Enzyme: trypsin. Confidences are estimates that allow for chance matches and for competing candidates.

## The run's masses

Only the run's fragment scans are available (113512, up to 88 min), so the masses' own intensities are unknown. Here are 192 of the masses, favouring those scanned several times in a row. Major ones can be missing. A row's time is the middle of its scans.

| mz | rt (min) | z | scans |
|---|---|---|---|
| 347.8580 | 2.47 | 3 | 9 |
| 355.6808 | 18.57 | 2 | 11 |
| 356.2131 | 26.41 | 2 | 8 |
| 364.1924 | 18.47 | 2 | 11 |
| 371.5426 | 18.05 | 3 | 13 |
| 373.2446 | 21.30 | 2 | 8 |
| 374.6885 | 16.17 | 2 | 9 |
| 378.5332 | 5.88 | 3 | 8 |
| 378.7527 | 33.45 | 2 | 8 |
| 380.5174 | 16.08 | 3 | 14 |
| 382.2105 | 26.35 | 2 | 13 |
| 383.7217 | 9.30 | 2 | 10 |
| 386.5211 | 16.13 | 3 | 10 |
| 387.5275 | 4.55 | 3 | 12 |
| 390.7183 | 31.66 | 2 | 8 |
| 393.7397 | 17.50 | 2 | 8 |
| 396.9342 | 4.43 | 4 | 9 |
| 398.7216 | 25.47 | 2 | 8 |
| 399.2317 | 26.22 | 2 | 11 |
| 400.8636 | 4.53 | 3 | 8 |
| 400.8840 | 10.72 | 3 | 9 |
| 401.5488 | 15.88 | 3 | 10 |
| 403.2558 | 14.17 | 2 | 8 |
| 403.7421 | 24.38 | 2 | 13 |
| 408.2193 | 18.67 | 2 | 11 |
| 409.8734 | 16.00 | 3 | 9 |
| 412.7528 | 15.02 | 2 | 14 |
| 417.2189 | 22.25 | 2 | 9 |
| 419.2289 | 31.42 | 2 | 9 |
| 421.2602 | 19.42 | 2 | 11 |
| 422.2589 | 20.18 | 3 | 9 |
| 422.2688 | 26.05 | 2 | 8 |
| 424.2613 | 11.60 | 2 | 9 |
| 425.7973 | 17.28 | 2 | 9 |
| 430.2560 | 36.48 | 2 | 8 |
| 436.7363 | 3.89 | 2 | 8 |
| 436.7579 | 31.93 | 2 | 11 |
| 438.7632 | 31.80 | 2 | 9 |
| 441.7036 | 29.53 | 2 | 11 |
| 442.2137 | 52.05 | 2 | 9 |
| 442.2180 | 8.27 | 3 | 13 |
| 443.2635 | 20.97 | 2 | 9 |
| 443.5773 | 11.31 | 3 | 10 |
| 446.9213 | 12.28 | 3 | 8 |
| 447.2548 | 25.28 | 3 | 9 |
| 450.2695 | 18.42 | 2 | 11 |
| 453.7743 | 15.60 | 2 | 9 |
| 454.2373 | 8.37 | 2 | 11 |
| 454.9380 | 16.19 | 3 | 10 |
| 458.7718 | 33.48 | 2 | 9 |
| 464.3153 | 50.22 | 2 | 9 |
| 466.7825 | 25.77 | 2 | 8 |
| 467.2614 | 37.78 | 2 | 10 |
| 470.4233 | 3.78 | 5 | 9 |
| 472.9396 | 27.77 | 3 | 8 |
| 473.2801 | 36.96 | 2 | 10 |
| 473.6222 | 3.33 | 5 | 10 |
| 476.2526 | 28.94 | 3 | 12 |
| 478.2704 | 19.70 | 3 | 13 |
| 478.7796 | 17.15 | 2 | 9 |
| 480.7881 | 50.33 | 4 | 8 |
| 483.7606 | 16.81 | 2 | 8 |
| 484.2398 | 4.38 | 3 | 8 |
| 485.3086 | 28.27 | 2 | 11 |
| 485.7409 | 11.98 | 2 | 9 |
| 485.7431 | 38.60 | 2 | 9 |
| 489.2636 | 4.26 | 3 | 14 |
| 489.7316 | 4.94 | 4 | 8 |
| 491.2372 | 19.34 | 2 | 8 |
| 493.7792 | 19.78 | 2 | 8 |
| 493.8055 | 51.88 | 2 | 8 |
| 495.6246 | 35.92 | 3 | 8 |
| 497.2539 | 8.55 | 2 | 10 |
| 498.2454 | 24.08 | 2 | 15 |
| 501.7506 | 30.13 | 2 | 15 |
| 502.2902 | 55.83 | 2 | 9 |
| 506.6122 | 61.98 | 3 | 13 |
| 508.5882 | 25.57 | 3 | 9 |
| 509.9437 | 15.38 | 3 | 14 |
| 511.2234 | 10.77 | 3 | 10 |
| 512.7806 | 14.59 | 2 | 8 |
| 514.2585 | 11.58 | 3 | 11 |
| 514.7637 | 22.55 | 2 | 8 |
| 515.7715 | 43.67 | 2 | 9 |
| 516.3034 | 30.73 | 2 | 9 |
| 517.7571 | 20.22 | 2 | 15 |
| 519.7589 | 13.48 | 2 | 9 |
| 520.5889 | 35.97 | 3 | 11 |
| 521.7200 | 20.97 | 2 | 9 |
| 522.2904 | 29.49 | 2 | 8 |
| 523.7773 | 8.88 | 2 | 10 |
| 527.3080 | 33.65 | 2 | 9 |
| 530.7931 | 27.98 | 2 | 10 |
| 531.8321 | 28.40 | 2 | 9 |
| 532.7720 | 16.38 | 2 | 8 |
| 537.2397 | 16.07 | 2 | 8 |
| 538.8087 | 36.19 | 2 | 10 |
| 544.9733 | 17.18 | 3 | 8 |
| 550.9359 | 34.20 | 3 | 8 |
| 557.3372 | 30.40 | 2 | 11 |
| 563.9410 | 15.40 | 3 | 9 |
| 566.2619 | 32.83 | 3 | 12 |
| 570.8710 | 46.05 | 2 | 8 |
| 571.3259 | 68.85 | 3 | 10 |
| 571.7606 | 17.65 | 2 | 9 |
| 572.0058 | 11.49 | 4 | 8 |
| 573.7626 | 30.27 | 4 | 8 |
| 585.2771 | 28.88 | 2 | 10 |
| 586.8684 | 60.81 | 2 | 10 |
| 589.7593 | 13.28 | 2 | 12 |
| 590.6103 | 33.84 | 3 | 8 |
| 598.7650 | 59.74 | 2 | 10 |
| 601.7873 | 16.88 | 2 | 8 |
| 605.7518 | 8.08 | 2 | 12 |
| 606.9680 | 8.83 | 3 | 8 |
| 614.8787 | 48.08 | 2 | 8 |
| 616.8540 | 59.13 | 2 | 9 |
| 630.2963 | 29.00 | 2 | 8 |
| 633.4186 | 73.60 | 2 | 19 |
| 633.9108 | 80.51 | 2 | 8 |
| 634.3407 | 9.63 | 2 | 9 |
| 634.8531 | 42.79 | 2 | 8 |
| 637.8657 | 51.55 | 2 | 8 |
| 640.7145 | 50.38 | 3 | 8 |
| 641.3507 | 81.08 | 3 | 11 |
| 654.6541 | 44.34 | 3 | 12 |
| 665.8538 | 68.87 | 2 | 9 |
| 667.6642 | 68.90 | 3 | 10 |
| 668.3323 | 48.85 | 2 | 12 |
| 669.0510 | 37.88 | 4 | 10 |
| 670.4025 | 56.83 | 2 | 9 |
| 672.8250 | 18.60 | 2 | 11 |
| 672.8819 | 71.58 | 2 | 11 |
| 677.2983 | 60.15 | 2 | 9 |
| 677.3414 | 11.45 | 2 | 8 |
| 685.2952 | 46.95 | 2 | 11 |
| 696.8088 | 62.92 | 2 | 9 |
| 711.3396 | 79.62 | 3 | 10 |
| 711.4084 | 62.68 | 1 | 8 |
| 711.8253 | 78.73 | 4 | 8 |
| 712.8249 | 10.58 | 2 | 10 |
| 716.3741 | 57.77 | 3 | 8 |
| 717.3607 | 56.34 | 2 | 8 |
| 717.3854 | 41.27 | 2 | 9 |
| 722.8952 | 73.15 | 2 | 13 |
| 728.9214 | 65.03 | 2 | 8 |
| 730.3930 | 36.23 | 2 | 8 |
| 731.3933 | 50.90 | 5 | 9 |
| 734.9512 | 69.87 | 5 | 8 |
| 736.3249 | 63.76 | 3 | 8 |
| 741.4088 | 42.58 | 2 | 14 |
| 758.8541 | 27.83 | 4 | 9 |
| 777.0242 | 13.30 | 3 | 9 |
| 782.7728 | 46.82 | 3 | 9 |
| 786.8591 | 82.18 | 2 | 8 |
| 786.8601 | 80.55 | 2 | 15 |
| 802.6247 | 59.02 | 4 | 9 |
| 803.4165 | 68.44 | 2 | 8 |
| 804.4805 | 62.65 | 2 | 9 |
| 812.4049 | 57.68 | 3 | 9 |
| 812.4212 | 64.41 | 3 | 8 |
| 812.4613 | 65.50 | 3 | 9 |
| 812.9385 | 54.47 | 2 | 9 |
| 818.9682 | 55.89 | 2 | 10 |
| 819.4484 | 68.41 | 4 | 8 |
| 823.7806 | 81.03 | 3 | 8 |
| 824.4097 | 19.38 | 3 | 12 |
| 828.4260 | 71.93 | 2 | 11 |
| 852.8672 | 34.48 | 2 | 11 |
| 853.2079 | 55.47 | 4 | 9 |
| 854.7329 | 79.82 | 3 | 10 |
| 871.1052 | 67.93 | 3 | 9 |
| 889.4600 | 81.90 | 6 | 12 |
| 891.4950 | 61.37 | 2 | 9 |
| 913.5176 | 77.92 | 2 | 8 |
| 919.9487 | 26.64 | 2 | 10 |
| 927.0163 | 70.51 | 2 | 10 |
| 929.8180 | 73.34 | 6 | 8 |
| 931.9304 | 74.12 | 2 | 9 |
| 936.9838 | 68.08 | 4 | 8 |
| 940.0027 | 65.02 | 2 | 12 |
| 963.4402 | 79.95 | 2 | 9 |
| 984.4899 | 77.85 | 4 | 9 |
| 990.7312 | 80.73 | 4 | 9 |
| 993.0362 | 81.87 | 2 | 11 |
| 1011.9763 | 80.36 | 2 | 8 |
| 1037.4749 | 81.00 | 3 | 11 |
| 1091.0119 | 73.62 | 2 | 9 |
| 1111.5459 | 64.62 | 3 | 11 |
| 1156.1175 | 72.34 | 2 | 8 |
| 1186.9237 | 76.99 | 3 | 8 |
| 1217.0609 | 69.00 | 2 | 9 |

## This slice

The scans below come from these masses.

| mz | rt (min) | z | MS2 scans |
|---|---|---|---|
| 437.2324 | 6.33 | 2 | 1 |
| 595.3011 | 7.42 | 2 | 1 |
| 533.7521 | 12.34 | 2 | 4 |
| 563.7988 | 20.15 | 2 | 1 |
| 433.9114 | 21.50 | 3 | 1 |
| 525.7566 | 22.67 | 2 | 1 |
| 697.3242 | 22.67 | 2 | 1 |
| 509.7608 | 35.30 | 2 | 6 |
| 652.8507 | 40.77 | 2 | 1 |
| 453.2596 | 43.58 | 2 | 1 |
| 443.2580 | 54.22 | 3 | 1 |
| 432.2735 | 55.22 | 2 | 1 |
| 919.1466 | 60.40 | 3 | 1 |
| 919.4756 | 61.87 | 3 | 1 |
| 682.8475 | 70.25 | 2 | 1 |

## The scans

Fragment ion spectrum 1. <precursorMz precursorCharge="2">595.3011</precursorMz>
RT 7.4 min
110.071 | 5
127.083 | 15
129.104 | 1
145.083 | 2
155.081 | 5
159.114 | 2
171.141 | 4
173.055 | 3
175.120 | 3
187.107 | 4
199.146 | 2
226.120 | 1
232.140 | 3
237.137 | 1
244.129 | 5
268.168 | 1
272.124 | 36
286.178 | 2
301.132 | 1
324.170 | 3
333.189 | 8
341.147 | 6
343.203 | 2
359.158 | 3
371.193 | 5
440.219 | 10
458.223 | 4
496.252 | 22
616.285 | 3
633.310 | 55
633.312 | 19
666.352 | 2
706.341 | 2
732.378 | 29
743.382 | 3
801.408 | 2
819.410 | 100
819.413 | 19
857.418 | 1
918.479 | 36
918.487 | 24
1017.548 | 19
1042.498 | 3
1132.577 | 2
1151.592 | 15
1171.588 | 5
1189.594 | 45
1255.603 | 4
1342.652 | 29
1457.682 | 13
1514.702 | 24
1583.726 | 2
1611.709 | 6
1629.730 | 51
Ranked matches: {"GDVVSVHYTGR": "confident"}
Peak annotations:
110.071	immonium H
159.114	internal-VS-CO
173.055	b2
175.120	y1
187.107	internal-VS
199.146	internal-VV
232.140	y2
244.129	a3
268.168	internal-VVS-H2O
272.124	b3
286.178	internal-VVS
301.132	internal-HY
333.189	y3
371.193	b4
440.219	b5-H2O
458.223	b5
496.252	y4
616.285	y5-NH3
633.310	y5
732.378	y6
801.408	y7-H2O
819.410	y7
857.418	b8
918.479	y8
1017.548	y9
1132.577	y10
1189.594	p

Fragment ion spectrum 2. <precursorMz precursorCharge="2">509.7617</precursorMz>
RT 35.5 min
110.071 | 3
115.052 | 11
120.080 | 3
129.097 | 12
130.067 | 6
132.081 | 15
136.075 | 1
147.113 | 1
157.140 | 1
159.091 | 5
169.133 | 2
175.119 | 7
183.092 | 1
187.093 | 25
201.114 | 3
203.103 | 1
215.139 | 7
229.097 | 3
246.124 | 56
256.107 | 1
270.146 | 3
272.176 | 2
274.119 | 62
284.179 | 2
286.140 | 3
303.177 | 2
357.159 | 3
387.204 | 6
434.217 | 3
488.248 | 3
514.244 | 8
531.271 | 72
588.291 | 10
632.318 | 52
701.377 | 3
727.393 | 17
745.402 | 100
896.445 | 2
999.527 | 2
Ranked matches: {"SWLTPMGAR": "confident"}
Peak annotations:
159.091	immonium W
175.119	y1
215.139	internal-LT
246.124	a2
256.107	b2-H2O
274.119	b2
303.177	y3
357.159	internal-PMGA
387.204	b3
434.217	y4
488.248	b4
514.244	y5-NH3
531.271	y5
632.318	y6
727.393	y7-H2O
745.402	y7

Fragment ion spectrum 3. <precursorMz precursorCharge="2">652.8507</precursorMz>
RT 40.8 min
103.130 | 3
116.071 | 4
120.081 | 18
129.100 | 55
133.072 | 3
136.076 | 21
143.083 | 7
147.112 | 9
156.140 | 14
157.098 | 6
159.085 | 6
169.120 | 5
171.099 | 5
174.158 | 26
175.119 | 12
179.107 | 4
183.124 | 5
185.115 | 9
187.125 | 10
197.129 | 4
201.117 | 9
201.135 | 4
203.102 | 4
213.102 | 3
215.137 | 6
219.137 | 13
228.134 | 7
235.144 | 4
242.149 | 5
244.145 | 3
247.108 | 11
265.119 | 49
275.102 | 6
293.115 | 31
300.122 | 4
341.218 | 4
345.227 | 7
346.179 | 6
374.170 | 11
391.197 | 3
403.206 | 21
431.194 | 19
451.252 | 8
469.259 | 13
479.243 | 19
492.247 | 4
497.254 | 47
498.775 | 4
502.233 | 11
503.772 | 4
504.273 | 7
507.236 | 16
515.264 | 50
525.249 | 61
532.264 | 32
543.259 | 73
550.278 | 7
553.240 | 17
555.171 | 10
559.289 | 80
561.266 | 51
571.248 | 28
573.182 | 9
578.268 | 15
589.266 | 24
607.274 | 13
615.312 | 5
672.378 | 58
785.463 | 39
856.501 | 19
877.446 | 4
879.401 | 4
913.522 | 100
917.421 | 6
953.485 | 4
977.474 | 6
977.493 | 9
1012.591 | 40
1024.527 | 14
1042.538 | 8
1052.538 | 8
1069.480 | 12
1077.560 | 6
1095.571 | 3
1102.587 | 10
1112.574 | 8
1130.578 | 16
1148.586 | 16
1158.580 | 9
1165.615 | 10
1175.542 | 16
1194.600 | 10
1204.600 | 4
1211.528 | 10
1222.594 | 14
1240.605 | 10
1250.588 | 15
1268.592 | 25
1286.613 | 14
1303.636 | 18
Ranked matches: {"EYVGALLGVGGNR": "confident"}
Peak annotations:
136.076	immonium Y
175.119	y1
228.134	internal-VGA
242.149	internal-GAL
265.119	a2
275.102	b2-H2O
293.115	b2
341.218	internal-VGAL
374.170	b3-H2O
391.197	internal-YVGA
403.206	y4
431.194	b4-H2O
502.233	b5-H2O
559.289	y6
615.312	b6-H2O
672.378	y7
785.463	y8
856.501	y9
913.522	y10
1012.591	y11
1102.587	a12
1112.574	b12-H2O
1130.578	b12

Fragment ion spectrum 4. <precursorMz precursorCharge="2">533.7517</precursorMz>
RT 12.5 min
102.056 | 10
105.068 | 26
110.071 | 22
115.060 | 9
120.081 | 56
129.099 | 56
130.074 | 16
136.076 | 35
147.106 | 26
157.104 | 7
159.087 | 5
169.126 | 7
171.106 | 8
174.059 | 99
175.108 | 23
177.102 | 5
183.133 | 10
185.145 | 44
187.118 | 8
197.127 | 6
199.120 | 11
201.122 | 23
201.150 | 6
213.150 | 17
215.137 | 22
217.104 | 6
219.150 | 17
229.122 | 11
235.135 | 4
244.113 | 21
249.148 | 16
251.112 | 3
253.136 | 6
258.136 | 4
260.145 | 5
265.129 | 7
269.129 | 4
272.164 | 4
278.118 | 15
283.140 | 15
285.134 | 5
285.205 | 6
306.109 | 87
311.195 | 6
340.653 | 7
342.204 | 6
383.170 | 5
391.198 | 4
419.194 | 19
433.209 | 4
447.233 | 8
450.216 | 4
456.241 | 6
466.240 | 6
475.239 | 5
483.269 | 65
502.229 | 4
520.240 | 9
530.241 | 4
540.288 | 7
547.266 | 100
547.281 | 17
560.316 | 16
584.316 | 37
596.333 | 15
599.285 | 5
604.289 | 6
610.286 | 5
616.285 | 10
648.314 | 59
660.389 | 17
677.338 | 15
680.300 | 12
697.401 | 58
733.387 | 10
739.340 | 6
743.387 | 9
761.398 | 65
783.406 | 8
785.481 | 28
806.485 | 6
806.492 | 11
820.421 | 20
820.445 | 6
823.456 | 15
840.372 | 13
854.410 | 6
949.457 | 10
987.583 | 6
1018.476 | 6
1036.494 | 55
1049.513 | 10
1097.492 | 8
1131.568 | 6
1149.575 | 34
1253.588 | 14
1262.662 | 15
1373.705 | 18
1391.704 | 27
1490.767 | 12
Ranked matches: {"SW(+31.99)LTPM(+15.99)GAR": "leaning"}
Peak annotations:
306.109	b2
391.198	a3
419.194	b3
433.209	internal-W(+31.99)LT
450.216	y4
483.269	y5-CH4SO
502.229	b4-H2O
520.240	b4
530.241	y5-NH3
547.266	y5
584.316	y6-CH4SO
599.285	b5-H2O
648.314	y6
697.401	y7-CH4SO
743.387	y7-H2O
761.398	y7

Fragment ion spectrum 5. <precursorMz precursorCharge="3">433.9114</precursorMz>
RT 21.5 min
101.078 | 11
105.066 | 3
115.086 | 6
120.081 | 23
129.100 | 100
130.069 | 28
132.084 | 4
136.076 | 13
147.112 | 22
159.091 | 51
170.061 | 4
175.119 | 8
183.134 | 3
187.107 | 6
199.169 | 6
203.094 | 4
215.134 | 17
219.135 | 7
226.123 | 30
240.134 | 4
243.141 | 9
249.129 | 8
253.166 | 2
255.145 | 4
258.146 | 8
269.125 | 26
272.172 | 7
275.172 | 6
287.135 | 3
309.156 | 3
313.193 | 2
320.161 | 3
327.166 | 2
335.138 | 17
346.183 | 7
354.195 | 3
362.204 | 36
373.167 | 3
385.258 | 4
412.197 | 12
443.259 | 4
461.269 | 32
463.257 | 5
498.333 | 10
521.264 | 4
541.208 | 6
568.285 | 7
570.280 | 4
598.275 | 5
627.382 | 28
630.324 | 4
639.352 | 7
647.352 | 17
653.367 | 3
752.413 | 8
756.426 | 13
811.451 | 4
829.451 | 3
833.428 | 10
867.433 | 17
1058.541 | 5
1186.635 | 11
Ranked matches: {"LKPQWWVSQK": "confident"}
Peak annotations:
129.100	y1-H2O
147.112	y1
159.091	immonium W
258.146	y2-NH3
275.172	y2
362.204	y3
412.197	internal-PQW
443.259	y4-H2O
461.269	y4
521.264	y8-NH3++
598.275	internal-PQWW
630.324	y5-NH3
647.352	y5
653.367	b5
833.428	y6
1058.541	y8
1186.635	y9

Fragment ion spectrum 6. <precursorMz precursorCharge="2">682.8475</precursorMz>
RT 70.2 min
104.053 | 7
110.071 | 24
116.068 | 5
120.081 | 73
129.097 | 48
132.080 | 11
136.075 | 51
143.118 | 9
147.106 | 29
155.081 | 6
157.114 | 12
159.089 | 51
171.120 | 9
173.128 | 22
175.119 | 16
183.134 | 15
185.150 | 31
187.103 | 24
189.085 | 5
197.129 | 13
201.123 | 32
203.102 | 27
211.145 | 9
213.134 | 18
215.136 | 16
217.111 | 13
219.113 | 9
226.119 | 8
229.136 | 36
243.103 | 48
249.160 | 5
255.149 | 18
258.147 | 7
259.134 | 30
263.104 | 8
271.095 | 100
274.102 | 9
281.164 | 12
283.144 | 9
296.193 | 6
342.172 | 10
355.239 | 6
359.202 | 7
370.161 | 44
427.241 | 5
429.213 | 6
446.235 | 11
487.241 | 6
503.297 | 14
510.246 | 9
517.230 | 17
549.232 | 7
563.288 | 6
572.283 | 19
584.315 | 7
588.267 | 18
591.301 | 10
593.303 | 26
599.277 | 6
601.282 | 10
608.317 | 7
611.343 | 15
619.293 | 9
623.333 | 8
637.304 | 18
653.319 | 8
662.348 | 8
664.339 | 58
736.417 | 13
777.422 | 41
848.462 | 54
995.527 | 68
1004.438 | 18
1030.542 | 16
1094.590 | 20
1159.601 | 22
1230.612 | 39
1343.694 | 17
Ranked matches: {"(+26.02)-DEVFALAFSPSR": "fairly confident"}
Peak annotations:
120.081	immonium F
175.119	y1
271.095	b2
359.202	y3
370.161	b3
429.213	y4-NH3
446.235	y4
517.230	b4
588.267	b5
593.303	y5
664.339	y6
777.422	y7
848.462	y8
995.527	y9
1094.590	y10

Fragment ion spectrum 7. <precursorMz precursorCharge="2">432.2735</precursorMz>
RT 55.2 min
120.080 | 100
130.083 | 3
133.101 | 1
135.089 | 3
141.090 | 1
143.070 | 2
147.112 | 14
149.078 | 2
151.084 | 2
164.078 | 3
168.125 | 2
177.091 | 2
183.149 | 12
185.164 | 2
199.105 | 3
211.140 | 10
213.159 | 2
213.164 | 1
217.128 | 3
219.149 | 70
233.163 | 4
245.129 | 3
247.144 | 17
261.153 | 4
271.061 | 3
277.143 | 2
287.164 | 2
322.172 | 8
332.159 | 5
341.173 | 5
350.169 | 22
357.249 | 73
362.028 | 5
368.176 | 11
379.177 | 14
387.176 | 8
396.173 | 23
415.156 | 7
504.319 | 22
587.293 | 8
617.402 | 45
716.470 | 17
Ranked matches: {"FVLFPIK": "fairly confident"}
Peak annotations:
120.080	immonium F
147.112	y1
185.164	internal-VL-CO
213.159	internal-VL
219.149	a2
245.129	internal-FP
247.144	b2
357.249	y3
504.319	y4
617.402	y5
716.470	y6

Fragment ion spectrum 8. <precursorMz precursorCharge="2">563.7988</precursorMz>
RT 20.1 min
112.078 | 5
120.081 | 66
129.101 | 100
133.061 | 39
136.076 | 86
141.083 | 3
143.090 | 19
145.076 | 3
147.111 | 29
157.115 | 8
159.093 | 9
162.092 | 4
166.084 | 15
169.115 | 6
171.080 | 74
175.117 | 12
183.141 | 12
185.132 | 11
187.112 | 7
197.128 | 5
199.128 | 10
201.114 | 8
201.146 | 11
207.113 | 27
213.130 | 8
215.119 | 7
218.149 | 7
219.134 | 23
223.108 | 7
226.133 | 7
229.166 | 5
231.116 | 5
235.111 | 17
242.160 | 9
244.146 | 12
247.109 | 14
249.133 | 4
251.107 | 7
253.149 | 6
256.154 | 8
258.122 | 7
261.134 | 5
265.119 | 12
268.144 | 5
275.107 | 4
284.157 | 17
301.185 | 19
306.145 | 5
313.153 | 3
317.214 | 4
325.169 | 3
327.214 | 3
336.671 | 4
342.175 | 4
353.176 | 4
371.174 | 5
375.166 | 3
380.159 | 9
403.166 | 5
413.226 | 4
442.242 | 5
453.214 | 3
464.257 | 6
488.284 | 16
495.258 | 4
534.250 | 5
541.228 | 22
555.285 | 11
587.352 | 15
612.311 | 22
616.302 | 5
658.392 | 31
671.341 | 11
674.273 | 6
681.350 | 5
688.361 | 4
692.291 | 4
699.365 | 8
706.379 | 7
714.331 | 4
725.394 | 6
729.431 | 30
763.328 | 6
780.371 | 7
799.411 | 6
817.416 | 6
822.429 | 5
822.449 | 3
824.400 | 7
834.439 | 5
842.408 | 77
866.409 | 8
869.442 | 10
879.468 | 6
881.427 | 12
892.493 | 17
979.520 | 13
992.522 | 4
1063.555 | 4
Ranked matches: {"FSYAAVGNVAK": "confident"}
Peak annotations:
120.081	immonium F
136.076	immonium Y
147.111	y1
207.113	a2
218.149	y2
235.111	b2
306.145	internal-YAA
317.214	y3
380.159	b3-H2O
488.284	y5
555.285	p-NH3++
587.352	y6
658.392	y7
729.431	y8
892.493	y9
979.520	y10

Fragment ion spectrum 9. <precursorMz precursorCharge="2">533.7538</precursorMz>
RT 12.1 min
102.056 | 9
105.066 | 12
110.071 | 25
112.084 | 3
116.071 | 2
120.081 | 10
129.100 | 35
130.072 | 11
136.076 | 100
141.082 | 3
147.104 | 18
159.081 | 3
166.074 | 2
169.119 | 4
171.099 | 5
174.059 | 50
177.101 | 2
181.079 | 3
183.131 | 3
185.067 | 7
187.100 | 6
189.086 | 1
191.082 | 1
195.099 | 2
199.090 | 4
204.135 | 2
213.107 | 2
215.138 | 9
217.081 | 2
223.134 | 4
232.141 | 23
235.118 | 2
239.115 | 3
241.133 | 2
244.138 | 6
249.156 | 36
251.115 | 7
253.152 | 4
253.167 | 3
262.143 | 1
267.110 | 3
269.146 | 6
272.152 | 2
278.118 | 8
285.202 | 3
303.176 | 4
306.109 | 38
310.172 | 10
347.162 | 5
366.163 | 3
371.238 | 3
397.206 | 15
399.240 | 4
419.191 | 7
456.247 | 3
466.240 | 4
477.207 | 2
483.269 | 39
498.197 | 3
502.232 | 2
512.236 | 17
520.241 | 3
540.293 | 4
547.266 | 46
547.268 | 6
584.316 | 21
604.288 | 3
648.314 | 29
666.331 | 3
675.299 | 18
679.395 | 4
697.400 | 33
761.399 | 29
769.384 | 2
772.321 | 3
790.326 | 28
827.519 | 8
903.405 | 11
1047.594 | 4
Ranked matches: {"SW(+31.99)LTPM(+15.99)GAR": "leaning", "SW(+31.99)LTP(+15.99)MGAR": "doubtful"}
The doubt is over which residue is modified.
Peak annotations for the leading candidate:
303.176	y3
306.109	b2
419.191	b3
483.269	y5-CH4SO
502.232	b4-H2O
520.241	b4
547.266	y5
584.316	y6-CH4SO
648.314	y6
697.400	y7-CH4SO
761.399	y7

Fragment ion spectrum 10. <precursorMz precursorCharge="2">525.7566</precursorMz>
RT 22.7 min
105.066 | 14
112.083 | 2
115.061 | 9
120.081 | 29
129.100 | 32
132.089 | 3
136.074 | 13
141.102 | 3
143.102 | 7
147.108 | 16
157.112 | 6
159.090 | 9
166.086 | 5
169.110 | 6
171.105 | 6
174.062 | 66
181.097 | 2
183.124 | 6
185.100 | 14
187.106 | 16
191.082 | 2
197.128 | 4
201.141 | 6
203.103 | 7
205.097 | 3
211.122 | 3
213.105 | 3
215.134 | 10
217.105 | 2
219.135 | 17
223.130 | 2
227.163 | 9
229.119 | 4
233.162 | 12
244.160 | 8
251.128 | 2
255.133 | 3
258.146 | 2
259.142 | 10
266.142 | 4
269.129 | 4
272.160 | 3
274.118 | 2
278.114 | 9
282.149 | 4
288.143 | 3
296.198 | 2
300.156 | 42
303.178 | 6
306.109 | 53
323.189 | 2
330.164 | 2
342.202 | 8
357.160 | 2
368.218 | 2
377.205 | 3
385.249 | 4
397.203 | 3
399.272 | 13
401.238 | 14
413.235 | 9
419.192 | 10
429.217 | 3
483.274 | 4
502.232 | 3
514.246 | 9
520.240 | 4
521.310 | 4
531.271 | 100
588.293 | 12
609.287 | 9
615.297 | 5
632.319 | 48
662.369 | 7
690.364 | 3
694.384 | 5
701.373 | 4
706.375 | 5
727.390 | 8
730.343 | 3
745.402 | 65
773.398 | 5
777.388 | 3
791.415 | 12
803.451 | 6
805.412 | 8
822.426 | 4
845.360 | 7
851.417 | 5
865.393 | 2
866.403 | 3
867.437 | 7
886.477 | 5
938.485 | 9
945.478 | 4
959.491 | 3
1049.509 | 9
Relative to scan 2, the neutral mass is about 31.99 Da heavier. Shared peaks include that scan's y3, y5, y6 and y7. Shifted by that mass: that scan's b2 to 306.109, b3 to 419.192, b4 to 520.240.
Ranked matches: {"SW(+31.99)LTPMGAR": "fairly confident"}
Peak annotations:
159.090	immonium W
266.142	y5++
278.114	a2
303.178	y3
306.109	b2
357.160	internal-PMGA
419.192	b3
502.232	b4-H2O
514.246	y5-NH3
520.240	b4
531.271	y5
615.297	y6-NH3
632.319	y6
727.390	y7-H2O
745.402	y7

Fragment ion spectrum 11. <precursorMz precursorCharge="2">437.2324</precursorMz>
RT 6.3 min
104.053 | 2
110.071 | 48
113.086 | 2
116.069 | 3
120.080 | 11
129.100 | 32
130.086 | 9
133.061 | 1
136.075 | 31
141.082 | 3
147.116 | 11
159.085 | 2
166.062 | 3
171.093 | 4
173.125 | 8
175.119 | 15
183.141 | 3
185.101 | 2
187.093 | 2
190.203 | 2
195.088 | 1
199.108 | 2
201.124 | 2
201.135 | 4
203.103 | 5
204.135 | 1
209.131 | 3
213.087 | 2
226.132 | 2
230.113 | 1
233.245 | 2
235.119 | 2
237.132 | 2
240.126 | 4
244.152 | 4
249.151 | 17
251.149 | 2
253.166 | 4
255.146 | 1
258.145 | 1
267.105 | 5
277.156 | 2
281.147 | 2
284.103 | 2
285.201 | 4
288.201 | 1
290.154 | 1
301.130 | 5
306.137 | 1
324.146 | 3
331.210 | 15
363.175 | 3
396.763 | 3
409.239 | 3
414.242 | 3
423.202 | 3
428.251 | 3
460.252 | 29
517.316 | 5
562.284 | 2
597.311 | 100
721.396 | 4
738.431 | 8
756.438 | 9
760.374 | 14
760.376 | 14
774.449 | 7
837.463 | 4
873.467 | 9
Ranked matches: {"LYHEGVR": "fairly confident"}
Peak annotations:
110.071	immonium H
136.075	immonium Y
175.119	y1
277.156	b2
290.154	y5-H2O++
301.130	internal-YH
331.210	y3
423.202	internal-HEGV
460.252	y4
597.311	y5
760.374	y6

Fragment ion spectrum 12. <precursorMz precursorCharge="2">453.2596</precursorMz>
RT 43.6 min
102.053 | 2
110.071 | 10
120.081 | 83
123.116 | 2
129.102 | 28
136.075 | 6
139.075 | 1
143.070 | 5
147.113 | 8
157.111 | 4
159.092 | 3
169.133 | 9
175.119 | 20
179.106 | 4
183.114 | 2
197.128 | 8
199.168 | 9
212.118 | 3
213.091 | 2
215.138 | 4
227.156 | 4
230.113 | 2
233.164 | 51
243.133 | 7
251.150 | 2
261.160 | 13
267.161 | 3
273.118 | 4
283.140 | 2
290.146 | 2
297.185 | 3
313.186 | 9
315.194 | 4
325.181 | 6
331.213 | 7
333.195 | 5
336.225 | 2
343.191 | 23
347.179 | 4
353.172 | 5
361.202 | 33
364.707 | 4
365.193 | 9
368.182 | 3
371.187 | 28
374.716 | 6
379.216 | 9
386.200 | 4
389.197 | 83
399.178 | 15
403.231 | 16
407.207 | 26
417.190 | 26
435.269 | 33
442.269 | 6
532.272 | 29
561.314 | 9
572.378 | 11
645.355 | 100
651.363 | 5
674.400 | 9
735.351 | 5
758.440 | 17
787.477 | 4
Ranked matches: {"FLLEIDR": "fairly confident"}
Peak annotations:
120.081	immonium F
175.119	y1
233.164	a2
261.160	b2
273.118	y2-NH3
290.146	y2
386.200	y3-NH3
403.231	y3
532.272	y4
645.355	y5
758.440	y6

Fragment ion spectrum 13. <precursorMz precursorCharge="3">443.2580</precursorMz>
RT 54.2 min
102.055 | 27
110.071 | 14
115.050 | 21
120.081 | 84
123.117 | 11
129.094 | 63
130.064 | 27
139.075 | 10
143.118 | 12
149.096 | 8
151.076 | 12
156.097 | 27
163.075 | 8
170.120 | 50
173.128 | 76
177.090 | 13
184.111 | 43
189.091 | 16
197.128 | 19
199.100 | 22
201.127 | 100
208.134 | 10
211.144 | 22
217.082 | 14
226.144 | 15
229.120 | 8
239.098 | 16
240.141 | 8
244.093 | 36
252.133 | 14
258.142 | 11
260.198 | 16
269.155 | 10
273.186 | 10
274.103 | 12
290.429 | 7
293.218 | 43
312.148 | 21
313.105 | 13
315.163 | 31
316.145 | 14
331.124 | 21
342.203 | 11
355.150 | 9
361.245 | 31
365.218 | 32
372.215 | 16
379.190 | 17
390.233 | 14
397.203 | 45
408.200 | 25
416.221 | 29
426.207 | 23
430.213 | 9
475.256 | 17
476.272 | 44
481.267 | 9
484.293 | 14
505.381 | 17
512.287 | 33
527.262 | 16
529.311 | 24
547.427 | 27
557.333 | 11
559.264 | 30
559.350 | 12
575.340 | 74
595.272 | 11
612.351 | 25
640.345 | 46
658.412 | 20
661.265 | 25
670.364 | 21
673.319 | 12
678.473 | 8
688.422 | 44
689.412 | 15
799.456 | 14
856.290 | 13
Ranked matches: {"LPPGFQIVDTLK": "confident"}
Peak annotations:
120.081	immonium F
211.144	b2
252.133	internal-PPG
260.198	y2
361.245	y3
365.218	b4
476.272	y4
484.293	a5
512.287	b5
527.262	internal-PPGFQ
557.333	y5-H2O
575.340	y5
612.351	a6
640.345	b6
688.422	y6
799.456	y7-NH3

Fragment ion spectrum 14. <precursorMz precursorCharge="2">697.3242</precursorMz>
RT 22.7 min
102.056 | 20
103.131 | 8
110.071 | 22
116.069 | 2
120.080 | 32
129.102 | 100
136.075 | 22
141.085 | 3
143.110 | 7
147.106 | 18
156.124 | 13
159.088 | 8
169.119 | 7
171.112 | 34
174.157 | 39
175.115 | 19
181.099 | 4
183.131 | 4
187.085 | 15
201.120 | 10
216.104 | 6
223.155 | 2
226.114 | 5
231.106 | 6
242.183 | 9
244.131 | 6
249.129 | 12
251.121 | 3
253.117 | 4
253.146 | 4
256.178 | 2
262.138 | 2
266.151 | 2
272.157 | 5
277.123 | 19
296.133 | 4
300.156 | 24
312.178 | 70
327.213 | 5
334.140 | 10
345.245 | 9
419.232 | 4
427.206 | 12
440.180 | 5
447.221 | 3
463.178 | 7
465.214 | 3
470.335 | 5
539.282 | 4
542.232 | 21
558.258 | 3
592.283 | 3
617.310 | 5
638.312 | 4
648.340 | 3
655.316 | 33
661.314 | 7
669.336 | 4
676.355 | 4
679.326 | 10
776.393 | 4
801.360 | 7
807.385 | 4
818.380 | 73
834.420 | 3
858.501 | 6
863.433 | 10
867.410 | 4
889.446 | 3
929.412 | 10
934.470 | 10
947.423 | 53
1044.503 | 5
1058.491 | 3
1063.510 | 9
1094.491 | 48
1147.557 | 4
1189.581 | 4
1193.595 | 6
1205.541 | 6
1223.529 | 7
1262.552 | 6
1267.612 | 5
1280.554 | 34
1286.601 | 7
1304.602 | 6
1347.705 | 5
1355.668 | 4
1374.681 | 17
Ranked matches: {"IGEFEYIDDHR": "confident"}
Peak annotations:
102.056	immonium E
110.071	immonium H
120.080	immonium F
136.075	immonium Y
171.112	b2
300.156	b3
312.178	y2
334.140	internal-GEF
419.232	a4
427.206	y3
440.180	internal-FEY
447.221	b4
465.214	y7-H2O++
542.232	y4
558.258	b5-H2O
655.316	y5
801.360	y6-NH3
818.380	y6
929.412	y7-H2O
947.423	y7
1094.491	y8
1223.529	y9
1262.552	y10-H2O
1280.554	y10

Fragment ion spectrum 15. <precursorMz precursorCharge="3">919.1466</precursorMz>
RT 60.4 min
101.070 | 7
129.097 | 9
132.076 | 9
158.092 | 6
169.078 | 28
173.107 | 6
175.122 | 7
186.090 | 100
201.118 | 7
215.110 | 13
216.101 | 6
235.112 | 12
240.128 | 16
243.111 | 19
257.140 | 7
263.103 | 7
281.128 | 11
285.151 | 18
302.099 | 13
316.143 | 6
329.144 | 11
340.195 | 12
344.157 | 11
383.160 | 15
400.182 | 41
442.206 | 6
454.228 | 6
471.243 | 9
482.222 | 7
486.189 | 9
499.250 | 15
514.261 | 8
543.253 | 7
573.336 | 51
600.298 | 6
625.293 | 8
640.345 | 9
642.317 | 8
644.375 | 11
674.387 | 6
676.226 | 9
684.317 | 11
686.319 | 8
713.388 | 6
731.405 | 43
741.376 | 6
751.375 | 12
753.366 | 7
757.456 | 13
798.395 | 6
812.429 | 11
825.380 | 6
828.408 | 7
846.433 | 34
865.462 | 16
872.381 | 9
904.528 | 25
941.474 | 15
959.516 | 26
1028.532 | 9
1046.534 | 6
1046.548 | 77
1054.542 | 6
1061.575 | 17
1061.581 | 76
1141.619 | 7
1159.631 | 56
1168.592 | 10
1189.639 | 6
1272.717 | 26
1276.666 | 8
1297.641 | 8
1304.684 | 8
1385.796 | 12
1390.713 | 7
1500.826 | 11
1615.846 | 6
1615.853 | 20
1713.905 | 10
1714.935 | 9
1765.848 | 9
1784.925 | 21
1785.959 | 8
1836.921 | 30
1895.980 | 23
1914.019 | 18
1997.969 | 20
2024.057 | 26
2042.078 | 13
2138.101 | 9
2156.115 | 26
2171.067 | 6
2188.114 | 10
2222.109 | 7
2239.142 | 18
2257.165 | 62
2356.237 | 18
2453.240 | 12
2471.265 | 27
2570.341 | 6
Ranked matches: {"ANVDVTNQQAVDDLLLSLDGTPNKSK": "fairly confident"}
Peak annotations:
101.070	immonium Q
158.092	a2
186.090	b2
243.111	internal-NQ
329.144	internal-NVD
340.195	internal-PNK
344.157	internal-TNQ
383.160	b4-NH3
400.182	b4
442.206	internal-NQQA
482.222	b5-NH3
499.250	b5
573.336	y5
600.298	b6
674.387	y6
713.388	y7-H2O
731.405	y7
825.380	b8-NH3
846.433	y8
959.516	y9
1028.532	y10-H2O
1046.548	y10
1141.619	y11-H2O
1159.631	y11
1272.717	y12
1276.666	y24-H2O++
1385.796	y13
1500.826	y14
1615.853	y15
1714.935	y16
1785.959	y17
1914.019	y18
2024.057	y19-H2O
2042.078	y19
2138.101	y20-H2O
2156.115	y20
2239.142	y21-H2O
2257.165	y21
2356.237	y22
2453.240	y23-H2O
2471.265	y23
2570.341	y24

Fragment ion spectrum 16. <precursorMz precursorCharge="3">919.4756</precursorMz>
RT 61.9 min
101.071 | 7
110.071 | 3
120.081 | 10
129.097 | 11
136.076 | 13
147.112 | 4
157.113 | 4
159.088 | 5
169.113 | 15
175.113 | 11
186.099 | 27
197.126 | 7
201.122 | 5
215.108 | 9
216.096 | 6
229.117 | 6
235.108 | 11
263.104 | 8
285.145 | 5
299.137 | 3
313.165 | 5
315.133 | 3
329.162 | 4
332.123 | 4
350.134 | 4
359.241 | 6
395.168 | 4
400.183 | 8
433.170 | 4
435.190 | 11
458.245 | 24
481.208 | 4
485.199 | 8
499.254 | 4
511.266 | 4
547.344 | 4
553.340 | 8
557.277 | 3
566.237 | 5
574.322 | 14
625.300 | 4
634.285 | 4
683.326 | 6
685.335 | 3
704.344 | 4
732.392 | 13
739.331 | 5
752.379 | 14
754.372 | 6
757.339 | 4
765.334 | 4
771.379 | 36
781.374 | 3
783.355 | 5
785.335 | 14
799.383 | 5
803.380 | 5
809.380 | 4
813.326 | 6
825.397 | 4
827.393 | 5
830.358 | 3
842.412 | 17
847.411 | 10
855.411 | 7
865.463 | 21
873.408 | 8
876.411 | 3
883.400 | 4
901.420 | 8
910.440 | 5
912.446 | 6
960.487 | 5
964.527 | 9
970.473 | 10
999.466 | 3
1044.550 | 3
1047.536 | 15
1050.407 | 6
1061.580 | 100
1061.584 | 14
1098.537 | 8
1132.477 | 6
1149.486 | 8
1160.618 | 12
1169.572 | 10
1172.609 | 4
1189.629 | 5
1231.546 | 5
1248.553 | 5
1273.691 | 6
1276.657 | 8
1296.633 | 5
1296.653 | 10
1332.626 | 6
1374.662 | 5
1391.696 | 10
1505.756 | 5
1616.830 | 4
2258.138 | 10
Against scan 15, this peptide measures about 0.99 Da heavier. Shared peaks include scan 15's b4 and b5. Shifted by that mass: scan 15's y5 to 574.322, y7 to 732.392, y8 to 847.411, y9 to 960.487, y10 to 1047.536.
Ranked matches: {"ANVDVTNQQAVDDLLLSLDGTPN(+0.98)KSK": "leaning"}
Peak annotations:
101.071	immonium Q
147.112	y1
400.183	b4
499.254	b5
574.322	y5
732.392	y7
842.412	b8
847.411	y8
960.487	y9
970.473	b9
1047.536	y10
1160.618	y11
1273.691	y12
1296.653	b25-H2O++
1616.830	y15
2258.138	y21

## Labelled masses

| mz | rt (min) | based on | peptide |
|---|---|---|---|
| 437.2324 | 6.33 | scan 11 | LYHEGVR |
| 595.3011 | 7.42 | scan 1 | GDVVSVHYTGR |
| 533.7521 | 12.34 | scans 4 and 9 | SW(+31.99)LTPM(+15.99)GAR (uncertain) |
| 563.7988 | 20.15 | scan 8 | FSYAAVGNVAK |
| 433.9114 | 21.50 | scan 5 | LKPQWWVSQK |
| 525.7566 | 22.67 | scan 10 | SW(+31.99)LTPMGAR |
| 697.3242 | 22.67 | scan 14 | IGEFEYIDDHR |
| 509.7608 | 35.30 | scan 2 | SWLTPMGAR |
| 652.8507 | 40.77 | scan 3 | EYVGALLGVGGNR |
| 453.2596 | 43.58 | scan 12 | FLLEIDR |
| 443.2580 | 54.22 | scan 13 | LPPGFQIVDTLK |
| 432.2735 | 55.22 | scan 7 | FVLFPIK |
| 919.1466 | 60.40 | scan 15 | ANVDVTNQQAVDDLLLSLDGTPNKSK |
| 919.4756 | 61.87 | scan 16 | ANVDVTNQQAVDDLLLSLDGTPN(+0.98)KSK (uncertain) |
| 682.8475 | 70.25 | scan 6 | (+26.02)-DEVFALAFSPSR |